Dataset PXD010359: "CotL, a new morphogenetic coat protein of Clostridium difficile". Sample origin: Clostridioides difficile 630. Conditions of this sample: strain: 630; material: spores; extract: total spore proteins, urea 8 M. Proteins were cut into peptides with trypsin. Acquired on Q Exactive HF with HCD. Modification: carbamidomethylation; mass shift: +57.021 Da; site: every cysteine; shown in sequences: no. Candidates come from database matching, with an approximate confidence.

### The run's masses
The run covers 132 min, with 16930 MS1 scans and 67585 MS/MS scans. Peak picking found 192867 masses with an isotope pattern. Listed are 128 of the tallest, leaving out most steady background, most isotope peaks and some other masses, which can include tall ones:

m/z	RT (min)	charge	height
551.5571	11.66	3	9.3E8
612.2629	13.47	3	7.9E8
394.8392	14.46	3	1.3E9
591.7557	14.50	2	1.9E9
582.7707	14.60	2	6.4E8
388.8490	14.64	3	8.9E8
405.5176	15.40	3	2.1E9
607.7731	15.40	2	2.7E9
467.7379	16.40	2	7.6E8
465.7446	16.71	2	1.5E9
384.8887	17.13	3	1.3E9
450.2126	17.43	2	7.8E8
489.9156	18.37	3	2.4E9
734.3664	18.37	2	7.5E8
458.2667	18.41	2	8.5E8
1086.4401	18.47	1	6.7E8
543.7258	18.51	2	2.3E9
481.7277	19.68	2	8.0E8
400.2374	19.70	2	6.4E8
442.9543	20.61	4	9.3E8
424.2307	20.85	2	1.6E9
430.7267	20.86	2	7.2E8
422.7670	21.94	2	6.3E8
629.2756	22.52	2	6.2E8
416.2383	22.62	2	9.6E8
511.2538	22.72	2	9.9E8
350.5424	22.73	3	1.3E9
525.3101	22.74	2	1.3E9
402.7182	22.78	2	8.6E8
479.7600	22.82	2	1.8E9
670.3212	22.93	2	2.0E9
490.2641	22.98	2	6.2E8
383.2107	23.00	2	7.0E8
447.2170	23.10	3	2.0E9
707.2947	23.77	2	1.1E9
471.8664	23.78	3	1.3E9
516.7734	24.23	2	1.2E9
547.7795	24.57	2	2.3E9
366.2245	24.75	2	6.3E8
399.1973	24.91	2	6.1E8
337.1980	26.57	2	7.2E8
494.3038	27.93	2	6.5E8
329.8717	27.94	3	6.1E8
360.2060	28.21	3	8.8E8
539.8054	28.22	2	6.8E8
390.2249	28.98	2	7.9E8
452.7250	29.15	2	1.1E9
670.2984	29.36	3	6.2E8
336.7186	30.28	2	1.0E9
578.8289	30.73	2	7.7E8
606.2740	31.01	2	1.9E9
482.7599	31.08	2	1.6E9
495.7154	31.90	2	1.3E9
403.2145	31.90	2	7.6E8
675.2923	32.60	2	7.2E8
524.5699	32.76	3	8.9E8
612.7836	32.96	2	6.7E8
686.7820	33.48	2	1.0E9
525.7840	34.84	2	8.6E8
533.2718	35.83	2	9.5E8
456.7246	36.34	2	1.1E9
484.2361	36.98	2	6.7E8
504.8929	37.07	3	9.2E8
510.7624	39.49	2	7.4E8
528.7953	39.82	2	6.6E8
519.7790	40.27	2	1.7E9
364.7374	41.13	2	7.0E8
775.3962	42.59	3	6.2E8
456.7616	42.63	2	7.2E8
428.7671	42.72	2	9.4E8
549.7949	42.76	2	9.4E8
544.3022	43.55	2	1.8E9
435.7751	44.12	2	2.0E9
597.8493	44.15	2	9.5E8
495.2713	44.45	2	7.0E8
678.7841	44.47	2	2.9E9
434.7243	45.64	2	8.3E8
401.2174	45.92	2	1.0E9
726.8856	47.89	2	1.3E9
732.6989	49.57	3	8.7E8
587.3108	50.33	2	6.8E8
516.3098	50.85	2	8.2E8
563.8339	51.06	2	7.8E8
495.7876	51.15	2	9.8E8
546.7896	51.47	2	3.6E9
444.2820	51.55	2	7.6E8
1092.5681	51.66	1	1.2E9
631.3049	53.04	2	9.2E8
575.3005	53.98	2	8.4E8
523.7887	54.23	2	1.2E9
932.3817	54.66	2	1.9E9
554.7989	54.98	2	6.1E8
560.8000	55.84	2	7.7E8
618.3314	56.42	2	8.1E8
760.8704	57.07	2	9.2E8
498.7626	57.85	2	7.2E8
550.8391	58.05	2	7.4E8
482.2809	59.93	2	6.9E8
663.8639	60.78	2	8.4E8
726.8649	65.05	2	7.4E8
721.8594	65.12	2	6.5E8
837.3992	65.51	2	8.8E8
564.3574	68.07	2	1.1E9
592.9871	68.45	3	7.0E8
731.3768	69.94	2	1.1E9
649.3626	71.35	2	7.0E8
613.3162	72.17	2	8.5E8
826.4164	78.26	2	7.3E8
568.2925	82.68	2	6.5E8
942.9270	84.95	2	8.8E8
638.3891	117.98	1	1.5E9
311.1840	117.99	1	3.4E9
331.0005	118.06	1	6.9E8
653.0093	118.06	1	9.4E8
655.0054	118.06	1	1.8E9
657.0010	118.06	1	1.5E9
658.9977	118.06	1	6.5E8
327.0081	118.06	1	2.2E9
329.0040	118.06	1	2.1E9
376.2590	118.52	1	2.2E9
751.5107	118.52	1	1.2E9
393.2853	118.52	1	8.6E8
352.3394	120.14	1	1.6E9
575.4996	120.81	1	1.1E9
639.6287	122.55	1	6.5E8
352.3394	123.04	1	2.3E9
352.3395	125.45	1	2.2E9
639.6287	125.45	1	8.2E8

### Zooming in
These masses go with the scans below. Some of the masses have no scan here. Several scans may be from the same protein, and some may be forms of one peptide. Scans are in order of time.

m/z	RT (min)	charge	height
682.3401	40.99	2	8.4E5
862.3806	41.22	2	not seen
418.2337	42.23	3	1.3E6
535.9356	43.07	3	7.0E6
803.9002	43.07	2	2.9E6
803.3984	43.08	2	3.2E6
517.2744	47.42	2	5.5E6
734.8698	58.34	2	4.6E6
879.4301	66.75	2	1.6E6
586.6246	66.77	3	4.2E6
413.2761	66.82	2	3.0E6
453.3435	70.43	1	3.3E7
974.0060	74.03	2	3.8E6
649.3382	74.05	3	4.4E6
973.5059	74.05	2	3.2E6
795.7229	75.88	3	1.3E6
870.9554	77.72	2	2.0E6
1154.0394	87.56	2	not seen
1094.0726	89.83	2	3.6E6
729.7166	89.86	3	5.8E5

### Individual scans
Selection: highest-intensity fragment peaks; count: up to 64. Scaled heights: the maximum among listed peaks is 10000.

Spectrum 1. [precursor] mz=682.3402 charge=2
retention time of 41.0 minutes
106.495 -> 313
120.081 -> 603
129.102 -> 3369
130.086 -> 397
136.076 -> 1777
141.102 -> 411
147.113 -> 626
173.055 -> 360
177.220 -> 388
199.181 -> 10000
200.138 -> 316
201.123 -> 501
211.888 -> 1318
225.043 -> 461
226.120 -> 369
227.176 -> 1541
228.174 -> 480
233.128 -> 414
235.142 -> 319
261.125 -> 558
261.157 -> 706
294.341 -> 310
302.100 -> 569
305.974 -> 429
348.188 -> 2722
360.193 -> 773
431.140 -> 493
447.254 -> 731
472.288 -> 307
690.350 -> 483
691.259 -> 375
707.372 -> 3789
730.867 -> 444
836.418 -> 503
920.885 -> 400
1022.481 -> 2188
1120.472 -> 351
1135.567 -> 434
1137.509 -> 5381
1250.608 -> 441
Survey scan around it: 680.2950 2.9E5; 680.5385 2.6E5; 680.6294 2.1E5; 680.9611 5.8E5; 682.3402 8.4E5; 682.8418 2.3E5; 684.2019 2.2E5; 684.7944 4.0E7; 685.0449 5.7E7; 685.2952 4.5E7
Sequence: LIDGEEPYVSNK (firm)
Source protein: DNA-directed RNA polymerase subunit omega (rpoZ, Q182S6)
Peak annotations: 129.102 y1-H2O, 130.086 y1-NH3, 136.076 Imm-Y, 147.113 y1, 173.055 int DG, 199.181 a2, 227.176 b2, 233.128 int PY-CO, 261.125 int PY, 261.157 y2, 302.100 int DGE, 348.188 y3, 360.193 int PYV, 431.140 int DGEE, 447.254 y4, 690.350 y6-NH3, 707.372 y6, 836.418 y7, 1022.481 y9, 1120.472 y10-NH3, 1137.509 y10

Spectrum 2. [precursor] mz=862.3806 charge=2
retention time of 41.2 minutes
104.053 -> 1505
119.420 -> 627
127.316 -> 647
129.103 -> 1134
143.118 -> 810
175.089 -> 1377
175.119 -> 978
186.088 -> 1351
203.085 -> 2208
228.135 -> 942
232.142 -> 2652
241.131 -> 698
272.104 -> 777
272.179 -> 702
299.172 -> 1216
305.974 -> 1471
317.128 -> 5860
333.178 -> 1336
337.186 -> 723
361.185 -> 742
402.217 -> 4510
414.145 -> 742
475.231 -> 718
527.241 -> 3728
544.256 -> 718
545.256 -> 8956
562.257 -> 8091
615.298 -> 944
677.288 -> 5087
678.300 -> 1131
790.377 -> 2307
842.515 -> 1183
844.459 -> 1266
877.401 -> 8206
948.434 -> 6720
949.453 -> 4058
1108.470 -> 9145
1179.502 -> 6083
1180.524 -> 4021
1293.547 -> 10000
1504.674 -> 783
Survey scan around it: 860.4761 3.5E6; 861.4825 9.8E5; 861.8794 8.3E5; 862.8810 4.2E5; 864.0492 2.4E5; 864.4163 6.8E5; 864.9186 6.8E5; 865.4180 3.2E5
Sequence: MAGGINACASIDSNEGR with an M+1 precursor (firm)
Source protein: ABC-type transport system, iron-family extracellular solute-binding protein (CD630_29990, Q184J0)
Peak annotations: 104.053 Imm-M, 175.089 a2, 175.119 y1, 186.088 int NA, 203.085 b2, 228.135 int IN, 232.142 y2, 299.172 int INA, 317.128 b4, 361.185 y3, 475.231 y4, 544.256 b6, 545.256 b6+i, 562.257 y5, 615.298 b7, 677.288 y6, 790.377 y7, 877.401 y8, 948.434 y9, 1108.470 y10, 1179.502 y11, 1293.547 y12

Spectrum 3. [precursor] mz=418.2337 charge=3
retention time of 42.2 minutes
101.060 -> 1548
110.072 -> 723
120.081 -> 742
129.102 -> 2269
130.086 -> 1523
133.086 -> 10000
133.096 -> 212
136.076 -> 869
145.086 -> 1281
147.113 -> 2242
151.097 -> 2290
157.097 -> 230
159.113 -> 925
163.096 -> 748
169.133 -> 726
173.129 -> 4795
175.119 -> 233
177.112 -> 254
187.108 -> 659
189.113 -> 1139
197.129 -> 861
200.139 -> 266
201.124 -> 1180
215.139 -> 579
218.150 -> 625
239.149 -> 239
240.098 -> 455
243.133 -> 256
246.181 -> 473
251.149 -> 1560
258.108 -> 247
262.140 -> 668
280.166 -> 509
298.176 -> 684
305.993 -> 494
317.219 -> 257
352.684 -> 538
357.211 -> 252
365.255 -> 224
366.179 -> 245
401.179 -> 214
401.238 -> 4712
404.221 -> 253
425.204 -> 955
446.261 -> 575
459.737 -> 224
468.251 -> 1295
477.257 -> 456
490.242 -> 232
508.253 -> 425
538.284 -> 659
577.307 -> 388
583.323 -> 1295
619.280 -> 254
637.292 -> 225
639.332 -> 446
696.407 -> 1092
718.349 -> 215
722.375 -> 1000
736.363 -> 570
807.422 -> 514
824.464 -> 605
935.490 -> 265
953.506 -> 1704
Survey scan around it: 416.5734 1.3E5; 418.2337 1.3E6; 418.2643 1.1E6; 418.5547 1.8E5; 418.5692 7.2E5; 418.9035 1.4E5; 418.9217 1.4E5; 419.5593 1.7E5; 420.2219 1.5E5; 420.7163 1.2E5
Sequence: VSIEQLHEVAK (firm)
Source protein: ABC-type transport system, iron-family extracellular solute-binding protein (CD630_29990, Q184J0)
Peak annotations: 110.072 Imm-H, 129.102 y1-H2O, 130.086 y1-NH3, 147.113 y1, 159.113 y3(2+), 187.108 b2, 200.139 y2-H2O, 201.124 y2-NH3, 218.150 y2, 317.219 y3, 366.179 int HEV, 404.221 b7(2+), 446.261 y4, 459.737 b8-H2O(2+), 468.251 y8-H2O(2+), 477.257 y8(2+), 508.253 int EQLH, 583.323 y5, 696.407 y6, 824.464 y7, 935.490 y8-H2O, 953.506 y8

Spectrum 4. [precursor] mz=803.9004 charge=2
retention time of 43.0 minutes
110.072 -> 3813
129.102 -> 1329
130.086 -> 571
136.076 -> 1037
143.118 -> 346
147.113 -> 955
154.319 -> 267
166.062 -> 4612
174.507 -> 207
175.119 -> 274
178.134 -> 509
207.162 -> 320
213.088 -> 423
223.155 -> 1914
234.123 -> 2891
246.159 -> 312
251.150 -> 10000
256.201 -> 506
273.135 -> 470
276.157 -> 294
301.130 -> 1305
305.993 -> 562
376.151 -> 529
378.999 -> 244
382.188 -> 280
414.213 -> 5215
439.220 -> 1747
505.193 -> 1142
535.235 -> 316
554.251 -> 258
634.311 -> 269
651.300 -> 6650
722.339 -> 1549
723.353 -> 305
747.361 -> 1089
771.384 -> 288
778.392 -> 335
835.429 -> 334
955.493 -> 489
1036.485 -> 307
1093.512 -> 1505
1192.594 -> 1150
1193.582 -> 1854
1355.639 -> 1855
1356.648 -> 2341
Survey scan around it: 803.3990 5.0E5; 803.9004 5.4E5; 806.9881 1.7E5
Sequence: IHYVGSNLAPDYEK with an M+1 precursor (firm)
Source protein: ABC-type transport system, iron-family extracellular solute-binding protein (CD630_29990, Q184J0)
Peak annotations: 110.072 Imm-H, 129.102 y1-H2O, 130.086 y1-NH3, 136.076 Imm-Y, 147.113 y1, 213.088 int PD, 223.155 a2, 251.150 b2, 273.135 int HY-CO, 276.157 y2, 301.130 int HY, 376.151 int PDY, 414.213 b3, 439.220 y3, 505.193 int PDYE, 554.251 y4, 651.300 y5, 722.339 y6, 771.384 b7, 835.429 y7, 955.493 b9, 1036.485 y9, 1093.512 y10, 1192.594 y11, 1355.639 y12, 1356.648 y12+i

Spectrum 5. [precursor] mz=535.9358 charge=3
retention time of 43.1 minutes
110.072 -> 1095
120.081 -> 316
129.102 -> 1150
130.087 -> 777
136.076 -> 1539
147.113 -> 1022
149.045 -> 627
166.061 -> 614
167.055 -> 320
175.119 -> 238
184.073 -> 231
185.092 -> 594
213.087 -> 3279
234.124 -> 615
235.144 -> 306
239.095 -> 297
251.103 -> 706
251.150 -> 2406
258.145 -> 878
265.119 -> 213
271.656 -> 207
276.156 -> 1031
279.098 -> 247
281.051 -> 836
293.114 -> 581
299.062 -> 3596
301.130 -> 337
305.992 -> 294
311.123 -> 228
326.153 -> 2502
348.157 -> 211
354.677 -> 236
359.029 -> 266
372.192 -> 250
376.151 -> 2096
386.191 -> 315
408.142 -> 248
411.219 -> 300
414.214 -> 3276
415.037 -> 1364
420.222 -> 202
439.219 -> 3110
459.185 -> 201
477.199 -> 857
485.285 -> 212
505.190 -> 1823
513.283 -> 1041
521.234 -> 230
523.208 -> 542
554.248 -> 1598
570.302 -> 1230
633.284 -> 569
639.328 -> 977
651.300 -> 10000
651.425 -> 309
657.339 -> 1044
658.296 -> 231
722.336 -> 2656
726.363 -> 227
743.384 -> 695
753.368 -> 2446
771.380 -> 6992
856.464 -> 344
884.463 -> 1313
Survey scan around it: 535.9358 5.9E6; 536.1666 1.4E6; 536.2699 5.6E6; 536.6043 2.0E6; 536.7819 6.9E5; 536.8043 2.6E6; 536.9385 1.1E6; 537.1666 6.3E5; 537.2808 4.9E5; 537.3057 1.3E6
Sequence: IHYVGSNLAPDYEK (firm)
Source protein: ABC-type transport system, iron-family extracellular solute-binding protein (CD630_29990, Q184J0)
Peak annotations: 110.072 Imm-H, 129.102 y1-H2O, 130.087 y1-NH3, 136.076 Imm-Y, 147.113 y1, 185.092 int PD-CO, 213.087 int PD, 251.103 int DY-CO, 251.150 b2, 258.145 y2-H2O, 265.119 int YE-CO, 276.156 y2, 279.098 int DY, 293.114 int YE, 301.130 int HY, 326.153 y5(2+), 376.151 int PDY, 386.191 b7(2+), 408.142 int DYE, 414.214 b3, 439.219 y3, 485.285 a4, 505.190 int PDYE, 513.283 b4, 554.248 y4, 570.302 b5, 633.284 y5-H2O, 639.328 b6-H2O, 651.300 y5, 657.339 b6, 722.336 y6, 743.384 a7, 753.368 b7-H2O, 771.380 b7, 856.464 a8, 884.463 b8

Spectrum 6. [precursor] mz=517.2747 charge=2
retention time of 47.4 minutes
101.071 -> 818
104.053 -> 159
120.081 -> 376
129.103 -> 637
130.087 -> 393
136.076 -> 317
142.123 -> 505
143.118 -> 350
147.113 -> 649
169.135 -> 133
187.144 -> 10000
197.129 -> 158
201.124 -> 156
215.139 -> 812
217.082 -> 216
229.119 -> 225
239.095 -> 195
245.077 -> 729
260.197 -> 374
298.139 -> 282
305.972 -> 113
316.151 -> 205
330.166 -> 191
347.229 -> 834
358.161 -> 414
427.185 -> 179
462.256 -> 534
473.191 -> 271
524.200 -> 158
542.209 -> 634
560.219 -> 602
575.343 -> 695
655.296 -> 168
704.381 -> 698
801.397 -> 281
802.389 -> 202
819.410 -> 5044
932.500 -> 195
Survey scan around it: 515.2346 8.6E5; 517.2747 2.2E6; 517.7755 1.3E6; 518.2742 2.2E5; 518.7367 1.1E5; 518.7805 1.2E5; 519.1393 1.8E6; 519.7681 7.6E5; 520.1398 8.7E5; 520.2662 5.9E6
Sequence: TIDELDSIK (firm)
Source protein: ABC-type transport system, iron-family extracellular solute-binding protein (CD630_29990, Q184J0)
Peak annotations: 129.103 y1-H2O, 130.087 y1-NH3, 147.113 y1, 187.144 a2, 197.129 b2-H2O, 201.124 int SI, 215.139 b2, 217.082 int DE-CO, 229.119 int ID, 245.077 int DE, 260.197 y2, 298.139 int LDS-H2O, 316.151 int LDS, 330.166 b3, 347.229 y3, 358.161 int IDE, 462.256 y4, 473.191 int DELD, 575.343 y5, 704.381 y6, 801.397 y7-H2O, 802.389 y7-NH3, 819.410 y7, 932.500 y8

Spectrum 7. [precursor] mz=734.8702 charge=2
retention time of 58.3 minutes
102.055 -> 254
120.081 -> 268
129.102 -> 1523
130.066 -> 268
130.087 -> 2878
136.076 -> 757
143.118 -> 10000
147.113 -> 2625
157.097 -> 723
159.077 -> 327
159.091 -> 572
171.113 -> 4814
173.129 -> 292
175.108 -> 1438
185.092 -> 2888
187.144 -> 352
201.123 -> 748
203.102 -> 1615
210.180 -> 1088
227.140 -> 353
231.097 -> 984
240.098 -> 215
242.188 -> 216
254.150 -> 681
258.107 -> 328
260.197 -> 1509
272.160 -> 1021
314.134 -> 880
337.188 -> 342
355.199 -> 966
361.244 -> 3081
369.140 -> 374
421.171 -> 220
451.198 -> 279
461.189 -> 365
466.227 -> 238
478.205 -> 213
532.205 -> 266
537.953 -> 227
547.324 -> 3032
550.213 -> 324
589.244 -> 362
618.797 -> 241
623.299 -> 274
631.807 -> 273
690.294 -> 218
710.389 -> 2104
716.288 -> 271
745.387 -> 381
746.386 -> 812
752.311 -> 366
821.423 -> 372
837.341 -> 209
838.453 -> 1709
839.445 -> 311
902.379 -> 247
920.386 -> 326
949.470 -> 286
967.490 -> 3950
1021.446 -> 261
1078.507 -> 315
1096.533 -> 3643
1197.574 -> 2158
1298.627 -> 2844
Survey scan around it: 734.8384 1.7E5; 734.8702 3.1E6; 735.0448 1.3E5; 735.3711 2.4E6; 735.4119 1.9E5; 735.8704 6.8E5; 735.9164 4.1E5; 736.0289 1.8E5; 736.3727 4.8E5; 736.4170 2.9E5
Sequence: AVTTEEQYWTIK (firm)
Source protein: ABC-type transport system, iron-family extracellular solute-binding protein (CD630_29990, Q184J0)
Peak annotations: 102.055 Imm-E, 129.102 y1-H2O, 130.087 y1-NH3, 136.076 Imm-Y, 143.118 a2, 147.113 y1, 159.091 Imm-W, 171.113 b2, 173.129 int VT-CO, 175.108 int TT-CO, 185.092 int TT-H2O, 201.123 int VT, 203.102 int TT, 231.097 int TE, 240.098 int EQ-H2O, 242.188 y2-H2O, 254.150 b3-H2O, 258.107 int EQ, 260.197 y2, 272.160 b3, 355.199 b4-H2O, 361.244 y3, 421.171 int EQY, 451.198 int YWT, 461.189 int TTEE, 547.324 y4, 550.213 int EEQY, 710.389 y5, 821.423 y6-NH3, 838.453 y6, 949.470 y7-H2O, 967.490 y7, 1096.533 y8, 1197.574 y9, 1298.627 y10

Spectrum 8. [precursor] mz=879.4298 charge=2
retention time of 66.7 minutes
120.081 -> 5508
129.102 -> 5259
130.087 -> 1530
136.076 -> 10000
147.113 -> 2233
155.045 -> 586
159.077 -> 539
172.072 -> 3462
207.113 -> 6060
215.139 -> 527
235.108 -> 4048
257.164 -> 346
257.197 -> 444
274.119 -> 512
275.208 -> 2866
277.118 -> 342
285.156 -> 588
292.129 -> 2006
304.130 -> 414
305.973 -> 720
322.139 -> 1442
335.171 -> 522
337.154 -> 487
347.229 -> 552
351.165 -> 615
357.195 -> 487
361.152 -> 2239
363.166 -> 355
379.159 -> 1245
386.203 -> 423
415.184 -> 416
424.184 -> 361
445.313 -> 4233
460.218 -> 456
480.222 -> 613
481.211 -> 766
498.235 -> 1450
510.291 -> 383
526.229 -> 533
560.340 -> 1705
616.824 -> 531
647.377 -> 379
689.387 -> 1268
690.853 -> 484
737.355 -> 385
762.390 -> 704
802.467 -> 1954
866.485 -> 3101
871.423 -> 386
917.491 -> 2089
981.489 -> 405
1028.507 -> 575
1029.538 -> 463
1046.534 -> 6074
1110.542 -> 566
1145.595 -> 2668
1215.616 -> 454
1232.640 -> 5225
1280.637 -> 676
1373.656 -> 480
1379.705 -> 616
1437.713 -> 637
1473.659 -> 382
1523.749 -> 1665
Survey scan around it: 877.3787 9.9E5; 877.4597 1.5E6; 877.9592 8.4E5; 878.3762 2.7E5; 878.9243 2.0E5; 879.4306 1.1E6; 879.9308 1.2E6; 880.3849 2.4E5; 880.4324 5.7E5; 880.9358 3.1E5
Sequence: YASGFSVEDLEDGIKK (firm)
Source protein: ABC-type transport system, iron-family extracellular solute-binding protein (CD630_29990, Q184J0)
Peak annotations: 120.081 Imm-F, 129.102 y1-H2O, 130.087 y1-NH3, 136.076 Imm-Y, 147.113 y1, 159.077 int AS, 207.113 a2, 235.108 b2, 257.197 y2-H2O, 274.119 int SGF-H2O, 275.208 y2, 292.129 int SGF, 304.130 b3-H2O, 322.139 b3, 351.165 a4, 361.152 b4-H2O, 363.166 int ASGF, 379.159 b4, 415.184 int LEDG, 445.313 y4, 498.235 a5, 526.229 b5, 560.340 y5, 616.824 y11(2+), 689.387 y6, 762.390 y14(2+), 802.467 y7, 917.491 y8, 1046.534 y9, 1145.595 y10, 1215.616 y11-NH3, 1232.640 y11, 1379.705 y12, 1523.749 y14

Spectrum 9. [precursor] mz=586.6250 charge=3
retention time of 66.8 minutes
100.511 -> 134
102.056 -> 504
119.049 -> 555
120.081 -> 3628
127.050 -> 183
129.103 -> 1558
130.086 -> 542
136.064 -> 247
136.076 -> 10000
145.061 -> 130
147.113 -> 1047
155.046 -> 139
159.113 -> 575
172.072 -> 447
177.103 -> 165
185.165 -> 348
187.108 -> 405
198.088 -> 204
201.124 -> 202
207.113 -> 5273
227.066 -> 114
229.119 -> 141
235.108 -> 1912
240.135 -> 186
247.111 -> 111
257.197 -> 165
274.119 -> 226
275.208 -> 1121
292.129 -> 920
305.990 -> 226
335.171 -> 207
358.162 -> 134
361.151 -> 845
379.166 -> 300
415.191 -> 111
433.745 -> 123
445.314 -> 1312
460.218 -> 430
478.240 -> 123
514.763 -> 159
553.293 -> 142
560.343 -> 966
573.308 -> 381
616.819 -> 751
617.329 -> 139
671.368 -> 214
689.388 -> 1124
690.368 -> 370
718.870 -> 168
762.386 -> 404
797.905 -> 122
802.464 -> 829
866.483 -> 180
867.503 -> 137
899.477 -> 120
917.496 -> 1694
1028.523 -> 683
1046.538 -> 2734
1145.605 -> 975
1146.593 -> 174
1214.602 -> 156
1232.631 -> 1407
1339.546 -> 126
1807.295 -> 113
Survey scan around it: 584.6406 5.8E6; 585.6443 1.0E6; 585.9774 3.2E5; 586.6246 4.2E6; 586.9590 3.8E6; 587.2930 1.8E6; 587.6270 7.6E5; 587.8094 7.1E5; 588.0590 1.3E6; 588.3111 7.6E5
The same neutral mass as scan 8, in a different charge state and at about the same time. Recurring here: that scan's y6, y7, y8, y9, y10, y11, y11(2+) and y14(2+).
Sequence: YASGFSVEDLEDGIKK (firm)
Source protein: ABC-type transport system, iron-family extracellular solute-binding protein (CD630_29990, Q184J0)
Peak annotations: 102.056 Imm-E, 120.081 Imm-F, 127.050 int SG-H2O, 129.103 y1-H2O, 130.086 y1-NH3, 136.076 Imm-Y, 145.061 int SG, 147.113 y1, 159.113 int SV-CO, 187.108 int SV, 201.124 int VE-CO, 207.113 a2, 229.119 int VE, 235.108 b2, 257.197 y2-H2O, 274.119 int SGF-H2O, 275.208 y2, 292.129 int SGF, 358.162 int EDL, 361.151 b4-H2O, 379.166 b4, 445.314 y4, 514.763 y9-H2O(2+), 560.343 y5, 573.308 y10(2+), 616.819 y11(2+), 671.368 y6-H2O, 689.388 y6, 718.870 y13(2+), 762.386 y14(2+), 797.905 y15(2+), 802.464 y7, 899.477 y8-H2O, 917.496 y8, 1028.523 y9-H2O, 1046.538 y9, 1145.605 y10, 1232.631 y11

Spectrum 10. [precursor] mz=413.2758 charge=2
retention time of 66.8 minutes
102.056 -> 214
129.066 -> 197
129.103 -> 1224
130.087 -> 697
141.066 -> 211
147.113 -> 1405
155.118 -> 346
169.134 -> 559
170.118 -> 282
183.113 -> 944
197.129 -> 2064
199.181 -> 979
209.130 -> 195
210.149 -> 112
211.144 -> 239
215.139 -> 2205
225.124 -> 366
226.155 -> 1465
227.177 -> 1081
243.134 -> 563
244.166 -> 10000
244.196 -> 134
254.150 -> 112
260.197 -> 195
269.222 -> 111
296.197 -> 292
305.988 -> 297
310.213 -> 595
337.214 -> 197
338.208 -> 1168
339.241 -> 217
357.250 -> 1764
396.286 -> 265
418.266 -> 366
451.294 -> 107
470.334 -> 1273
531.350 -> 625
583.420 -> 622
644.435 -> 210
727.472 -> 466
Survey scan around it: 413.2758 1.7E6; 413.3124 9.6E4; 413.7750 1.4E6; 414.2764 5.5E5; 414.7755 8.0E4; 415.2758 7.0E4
Sequence: ELILIPK (firm)
Source protein: ABC-type transport system, iron-family extracellular solute-binding protein (CD630_29990, Q184J0)
Peak annotations: 102.056 a1, 129.103 y1-H2O, 130.087 y1-NH3, 147.113 y1, 199.181 int LI-CO, 211.144 int IP, 215.139 a2, 225.124 b2-H2O, 226.155 y2-H2O, 227.177 int LI, 243.134 b2, 244.166 y2, 338.208 b3-H2O, 339.241 y3-H2O, 357.250 y3, 451.294 b4-H2O, 470.334 y4, 583.420 y5

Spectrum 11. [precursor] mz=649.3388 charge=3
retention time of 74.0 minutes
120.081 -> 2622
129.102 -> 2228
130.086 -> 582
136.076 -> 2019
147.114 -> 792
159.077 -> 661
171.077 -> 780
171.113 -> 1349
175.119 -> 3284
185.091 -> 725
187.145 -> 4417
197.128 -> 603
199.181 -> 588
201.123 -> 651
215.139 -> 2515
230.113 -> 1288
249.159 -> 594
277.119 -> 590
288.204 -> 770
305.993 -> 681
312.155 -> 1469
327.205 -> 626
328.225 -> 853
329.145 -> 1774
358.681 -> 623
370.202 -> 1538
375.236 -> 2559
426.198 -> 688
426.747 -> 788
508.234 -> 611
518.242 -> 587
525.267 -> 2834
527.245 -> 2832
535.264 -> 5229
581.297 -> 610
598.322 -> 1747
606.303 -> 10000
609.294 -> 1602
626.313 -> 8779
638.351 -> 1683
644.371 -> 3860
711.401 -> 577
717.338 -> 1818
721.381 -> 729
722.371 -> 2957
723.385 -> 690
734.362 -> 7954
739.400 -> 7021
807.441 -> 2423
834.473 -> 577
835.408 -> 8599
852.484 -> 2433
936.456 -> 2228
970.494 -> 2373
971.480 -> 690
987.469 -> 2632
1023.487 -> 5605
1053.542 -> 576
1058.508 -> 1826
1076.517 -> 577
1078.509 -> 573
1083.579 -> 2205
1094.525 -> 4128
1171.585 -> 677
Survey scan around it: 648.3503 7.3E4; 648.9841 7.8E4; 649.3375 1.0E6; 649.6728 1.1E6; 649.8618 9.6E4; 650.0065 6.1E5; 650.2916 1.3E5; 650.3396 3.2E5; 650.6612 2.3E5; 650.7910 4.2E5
Sequence: TPVDNVLIASTTQACSLR (firm)
Source protein: ABC-type transport system, iron-family extracellular solute-binding protein (CD630_29990, Q184J0)
Peak annotations: 159.077 int AS, 171.113 a2, 175.119 y1, 197.128 int PV, 201.123 int SL, 230.113 int TQ, 288.204 y2, 312.155 int PVD, 327.205 int NVL, 329.145 int VDN, 358.681 y6-H2O(2+), 375.236 y3, 426.198 int PVDN, 518.242 y4-NH3, 525.267 int PVDNV, 527.245 b5, 535.264 y4, 598.322 a6, 606.303 y5, 609.294 b6-NH3, 626.313 b6, 638.351 int PVDNVL, 711.401 a7, 717.338 y6-NH3, 721.381 b7-H2O, 722.371 b7-NH3, 734.362 y6, 739.400 b7, 834.473 b8-H2O, 835.408 y7, 852.484 b8, 936.456 y8, 1023.487 y9, 1076.517 y10-H2O, 1094.525 y10

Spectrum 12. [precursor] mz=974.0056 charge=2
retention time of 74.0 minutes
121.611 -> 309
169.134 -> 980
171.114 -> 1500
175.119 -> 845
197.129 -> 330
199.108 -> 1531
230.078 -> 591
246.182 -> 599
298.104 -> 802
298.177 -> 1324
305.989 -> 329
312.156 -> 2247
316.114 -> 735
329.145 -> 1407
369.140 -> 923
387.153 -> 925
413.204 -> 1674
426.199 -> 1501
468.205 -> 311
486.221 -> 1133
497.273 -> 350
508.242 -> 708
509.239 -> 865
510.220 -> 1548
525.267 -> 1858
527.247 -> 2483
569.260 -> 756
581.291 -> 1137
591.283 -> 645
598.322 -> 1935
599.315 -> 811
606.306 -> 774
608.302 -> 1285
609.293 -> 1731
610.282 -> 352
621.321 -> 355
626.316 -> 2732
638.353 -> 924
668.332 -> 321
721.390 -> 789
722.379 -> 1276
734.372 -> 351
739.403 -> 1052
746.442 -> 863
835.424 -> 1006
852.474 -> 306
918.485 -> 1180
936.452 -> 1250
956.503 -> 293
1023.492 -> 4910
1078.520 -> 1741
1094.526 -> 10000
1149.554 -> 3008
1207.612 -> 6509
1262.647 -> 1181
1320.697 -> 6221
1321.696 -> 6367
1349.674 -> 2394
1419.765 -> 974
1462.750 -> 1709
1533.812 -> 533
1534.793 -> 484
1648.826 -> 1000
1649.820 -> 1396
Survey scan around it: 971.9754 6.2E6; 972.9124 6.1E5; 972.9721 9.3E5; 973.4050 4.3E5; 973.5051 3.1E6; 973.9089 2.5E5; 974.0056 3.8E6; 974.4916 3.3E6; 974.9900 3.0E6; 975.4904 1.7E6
Sequence: TPVDNVLIASTTQACSLR with an M+1 precursor (firm)
Source protein: ABC-type transport system, iron-family extracellular solute-binding protein (CD630_29990, Q184J0)
Peak annotations: 169.134 int PV-CO, 171.114 a2, 175.119 y1, 197.129 int PV, 199.108 b2, 230.078 int DN, 298.177 b3, 312.156 int PVD, 329.145 int VDN, 413.204 b4, 426.199 int PVDN, 509.239 b5-H2O, 510.220 b5-NH3, 525.267 int PVDNV, 527.247 b5, 598.322 a6, 606.306 y5, 608.302 b6-H2O, 609.293 b6-NH3, 626.316 b6, 638.353 int PVDNVL, 721.390 b7-H2O, 722.379 b7-NH3, 739.403 b7, 936.452 y8, 1023.492 y9, 1094.526 y10, 1207.612 y11, 1320.697 y12, 1321.696 y12+i, 1419.765 y13, 1533.812 y14, 1648.826 y15, 1649.820 y15+i

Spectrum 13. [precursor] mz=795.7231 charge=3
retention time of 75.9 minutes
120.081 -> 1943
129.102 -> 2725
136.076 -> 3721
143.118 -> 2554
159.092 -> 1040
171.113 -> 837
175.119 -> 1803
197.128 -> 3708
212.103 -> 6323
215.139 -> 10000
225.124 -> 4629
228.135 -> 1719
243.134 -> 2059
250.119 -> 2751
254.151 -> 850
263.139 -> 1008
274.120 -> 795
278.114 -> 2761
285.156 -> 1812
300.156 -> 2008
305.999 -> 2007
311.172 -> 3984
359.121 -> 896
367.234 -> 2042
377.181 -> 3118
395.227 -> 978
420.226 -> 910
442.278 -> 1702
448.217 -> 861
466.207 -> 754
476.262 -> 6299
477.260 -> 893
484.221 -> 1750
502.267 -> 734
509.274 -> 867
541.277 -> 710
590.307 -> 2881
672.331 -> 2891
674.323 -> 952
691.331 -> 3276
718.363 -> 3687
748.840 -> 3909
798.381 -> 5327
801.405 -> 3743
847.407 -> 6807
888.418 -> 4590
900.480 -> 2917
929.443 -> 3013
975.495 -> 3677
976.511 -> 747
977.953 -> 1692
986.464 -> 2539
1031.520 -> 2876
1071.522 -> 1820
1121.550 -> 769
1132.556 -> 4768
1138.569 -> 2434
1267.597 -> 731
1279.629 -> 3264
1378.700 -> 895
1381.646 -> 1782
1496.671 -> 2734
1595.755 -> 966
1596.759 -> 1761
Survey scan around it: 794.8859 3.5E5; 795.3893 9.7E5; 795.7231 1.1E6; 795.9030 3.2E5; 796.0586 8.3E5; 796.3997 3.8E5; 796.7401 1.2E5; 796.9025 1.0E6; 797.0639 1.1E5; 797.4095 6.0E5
Sequence: ELGLNYVVDNEYKEQNPFGR with an M+1 precursor (firm)
Source protein: ABC-type transport system, iron-family extracellular solute-binding protein (CD630_29990, Q184J0)
Peak annotations: 120.081 Imm-F, 136.076 Imm-Y, 143.118 int LG-CO, 171.113 int LG, 175.119 y1, 212.103 int NP, 215.139 a2, 225.124 b2-H2O, 228.135 int LN, 243.134 b2, 250.119 int NY-CO, 263.139 int YV, 278.114 int NY, 285.156 int GLN, 300.156 b3, 359.121 int DNE, 377.181 int NYV, 395.227 b4-H2O, 448.217 int GLNY, 476.262 y4, 509.274 b5-H2O, 590.307 y5, 672.331 b6-H2O, 691.331 y11(2+), 718.363 y6, 748.840 y12(2+), 798.381 y13(2+), 847.407 y7, 929.443 y15(2+), 975.495 y8, 977.953 y16-NH3(2+), 986.464 y16(2+), 1071.522 y18(2+), 1121.550 y9-NH3, 1138.569 y9, 1267.597 y10, 1381.646 y11, 1496.671 y12, 1595.755 y13, 1596.759 y13+i

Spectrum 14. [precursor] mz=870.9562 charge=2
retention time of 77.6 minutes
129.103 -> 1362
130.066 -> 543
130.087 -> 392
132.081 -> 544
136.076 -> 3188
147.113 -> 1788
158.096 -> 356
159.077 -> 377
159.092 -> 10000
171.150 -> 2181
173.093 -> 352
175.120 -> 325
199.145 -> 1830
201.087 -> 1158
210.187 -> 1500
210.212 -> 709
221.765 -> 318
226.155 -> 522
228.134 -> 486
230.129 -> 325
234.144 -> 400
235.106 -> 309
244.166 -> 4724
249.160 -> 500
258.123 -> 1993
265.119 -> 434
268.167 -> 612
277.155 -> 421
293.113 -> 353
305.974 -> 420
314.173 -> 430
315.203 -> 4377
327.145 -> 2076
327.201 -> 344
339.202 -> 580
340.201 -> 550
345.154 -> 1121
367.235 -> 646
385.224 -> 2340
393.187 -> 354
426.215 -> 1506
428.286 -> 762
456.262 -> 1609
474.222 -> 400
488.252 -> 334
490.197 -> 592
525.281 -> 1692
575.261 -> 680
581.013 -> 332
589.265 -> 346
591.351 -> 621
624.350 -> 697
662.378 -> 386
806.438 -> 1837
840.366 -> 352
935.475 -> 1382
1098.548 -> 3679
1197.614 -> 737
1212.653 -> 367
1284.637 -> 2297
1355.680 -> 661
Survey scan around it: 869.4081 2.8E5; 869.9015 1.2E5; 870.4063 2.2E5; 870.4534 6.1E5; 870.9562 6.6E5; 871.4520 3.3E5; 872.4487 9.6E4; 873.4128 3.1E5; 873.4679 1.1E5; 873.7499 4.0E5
Sequence: VVWASVYEGSAYIAPK with an M+1 precursor (firm)
Source protein: ABC-type transport system, iron-family extracellular solute-binding protein (CD630_29990, Q184J0)
Peak annotations: 129.103 y1-H2O, 130.087 y1-NH3, 136.076 Imm-Y, 147.113 y1, 159.077 int AS, 159.092 Imm-W, 171.150 a2, 199.145 b2, 226.155 y2-H2O, 230.129 int WA-CO, 235.106 int AY, 244.166 y2, 249.160 int YI-CO, 258.123 int WA, 265.119 int YE-CO, 277.155 int YI, 293.113 int YE, 315.203 y3, 327.145 int WAS-H2O, 345.154 int WAS, 385.224 b3, 428.286 y4, 456.262 b4, 525.281 b5-H2O, 591.351 y5, 624.350 b6-H2O, 662.378 y6, 806.438 y8, 935.475 y9, 1098.548 y10, 1197.614 y11, 1284.637 y12, 1355.680 y13

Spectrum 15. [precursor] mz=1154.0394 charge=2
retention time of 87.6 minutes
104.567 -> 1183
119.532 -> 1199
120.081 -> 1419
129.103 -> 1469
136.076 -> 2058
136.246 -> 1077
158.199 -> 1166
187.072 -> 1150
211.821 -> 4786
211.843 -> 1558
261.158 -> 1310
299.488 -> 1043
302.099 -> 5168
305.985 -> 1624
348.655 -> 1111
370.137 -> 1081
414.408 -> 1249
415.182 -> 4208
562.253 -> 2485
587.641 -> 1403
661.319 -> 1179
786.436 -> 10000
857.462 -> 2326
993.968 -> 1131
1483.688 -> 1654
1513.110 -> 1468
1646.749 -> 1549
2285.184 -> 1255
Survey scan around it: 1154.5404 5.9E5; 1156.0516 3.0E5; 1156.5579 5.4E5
Sequence: DADIFVYSSSSDYAPNLDSIK (good)
Source protein: ABC-type transport system, iron-family extracellular solute-binding protein (CD630_29990, Q184J0)
Peak annotations: 120.081 Imm-F, 129.103 y1-H2O, 136.076 Imm-Y, 187.072 b2, 261.158 int IF, 302.099 b3, 415.182 b4, 562.253 b5, 661.319 b6, 786.436 y7, 857.462 y8, 1483.688 y14, 1646.749 y15

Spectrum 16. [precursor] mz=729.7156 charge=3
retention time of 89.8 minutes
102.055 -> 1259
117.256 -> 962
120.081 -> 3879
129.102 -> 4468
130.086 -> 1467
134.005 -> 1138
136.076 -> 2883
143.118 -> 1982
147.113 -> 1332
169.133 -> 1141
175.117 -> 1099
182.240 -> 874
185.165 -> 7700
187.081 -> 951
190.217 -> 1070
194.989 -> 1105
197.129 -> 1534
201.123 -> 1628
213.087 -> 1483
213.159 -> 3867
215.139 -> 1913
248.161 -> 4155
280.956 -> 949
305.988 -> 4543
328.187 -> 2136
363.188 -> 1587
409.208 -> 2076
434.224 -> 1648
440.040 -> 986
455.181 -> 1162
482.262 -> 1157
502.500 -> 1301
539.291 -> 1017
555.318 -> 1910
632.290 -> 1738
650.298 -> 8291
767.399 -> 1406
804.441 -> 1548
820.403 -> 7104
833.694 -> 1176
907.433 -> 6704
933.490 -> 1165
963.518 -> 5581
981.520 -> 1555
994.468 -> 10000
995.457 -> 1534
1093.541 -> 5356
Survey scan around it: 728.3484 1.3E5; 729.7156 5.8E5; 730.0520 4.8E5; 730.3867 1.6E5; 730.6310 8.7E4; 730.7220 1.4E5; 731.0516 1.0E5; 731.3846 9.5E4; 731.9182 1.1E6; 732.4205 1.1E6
Sequence: IVDLNPDLTIVSSGLSEADTK (firm)
Source protein: ABC-type transport system, iron-family extracellular solute-binding protein (CD630_29990, Q184J0)
Peak annotations: 102.055 Imm-E, 129.102 y1-H2O, 130.086 y1-NH3, 147.113 y1, 185.165 a2, 197.129 int LT-H2O, 201.123 int LS, 213.087 int PD, 213.159 b2, 215.139 int LT, 248.161 y2, 328.187 b3, 363.188 y3, 434.224 y4, 555.318 b5, 632.290 y6-H2O, 650.298 y6, 767.399 b7, 820.403 y8, 907.433 y9, 963.518 b9-H2O, 981.520 b9, 994.468 y10, 1093.541 y11

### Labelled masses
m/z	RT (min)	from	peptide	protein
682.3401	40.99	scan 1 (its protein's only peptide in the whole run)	LIDGEEPYVSNK	rpoZ (rests on one peptide)
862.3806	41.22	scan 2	MAGGINACASIDSNEGR with an M+1 precursor	ABC-type transport system, iron-family extracellular solute-binding protein (Q184J0)
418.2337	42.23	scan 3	VSIEQLHEVAK	ABC-type transport system, iron-family extracellular solute-binding protein (Q184J0)
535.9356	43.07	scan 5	IHYVGSNLAPDYEK	ABC-type transport system, iron-family extracellular solute-binding protein (Q184J0)
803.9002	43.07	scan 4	IHYVGSNLAPDYEK with an M+1 precursor	ABC-type transport system, iron-family extracellular solute-binding protein (Q184J0)
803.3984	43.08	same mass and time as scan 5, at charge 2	IHYVGSNLAPDYEK	ABC-type transport system, iron-family extracellular solute-binding protein (Q184J0)
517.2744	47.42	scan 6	TIDELDSIK	ABC-type transport system, iron-family extracellular solute-binding protein (Q184J0)
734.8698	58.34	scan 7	AVTTEEQYWTIK	ABC-type transport system, iron-family extracellular solute-binding protein (Q184J0)
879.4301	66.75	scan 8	YASGFSVEDLEDGIKK	ABC-type transport system, iron-family extracellular solute-binding protein (Q184J0)
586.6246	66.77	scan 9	YASGFSVEDLEDGIKK	ABC-type transport system, iron-family extracellular solute-binding protein (Q184J0)
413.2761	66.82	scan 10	ELILIPK	ABC-type transport system, iron-family extracellular solute-binding protein (Q184J0)
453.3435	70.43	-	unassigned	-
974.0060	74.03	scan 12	TPVDNVLIASTTQACSLR with an M+1 precursor	ABC-type transport system, iron-family extracellular solute-binding protein (Q184J0)
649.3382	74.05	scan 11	TPVDNVLIASTTQACSLR	ABC-type transport system, iron-family extracellular solute-binding protein (Q184J0)
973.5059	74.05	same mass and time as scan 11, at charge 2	TPVDNVLIASTTQACSLR	ABC-type transport system, iron-family extracellular solute-binding protein (Q184J0)
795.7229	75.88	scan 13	ELGLNYVVDNEYKEQNPFGR with an M+1 precursor	ABC-type transport system, iron-family extracellular solute-binding protein (Q184J0)
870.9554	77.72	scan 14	VVWASVYEGSAYIAPK with an M+1 precursor	ABC-type transport system, iron-family extracellular solute-binding protein (Q184J0)
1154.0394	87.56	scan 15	DADIFVYSSSSDYAPNLDSIK	ABC-type transport system, iron-family extracellular solute-binding protein (Q184J0)
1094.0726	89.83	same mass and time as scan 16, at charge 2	IVDLNPDLTIVSSGLSEADTK	ABC-type transport system, iron-family extracellular solute-binding protein (Q184J0)
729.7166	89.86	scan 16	IVDLNPDLTIVSSGLSEADTK	ABC-type transport system, iron-family extracellular solute-binding protein (Q184J0)

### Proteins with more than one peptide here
- Scans 2, 3, 4, 5, 6, 7, 8, 9, 10, 11, 12, 13, 14, 15 and 16: 12 peptides of ABC-type transport system, iron-family extracellular solute-binding protein (CD630_29990, Q184J0). These scans cover residues 50-65, 73-79, 95-133, 144-178, 185-204, 247-262 and 272-320 of its 379 residues.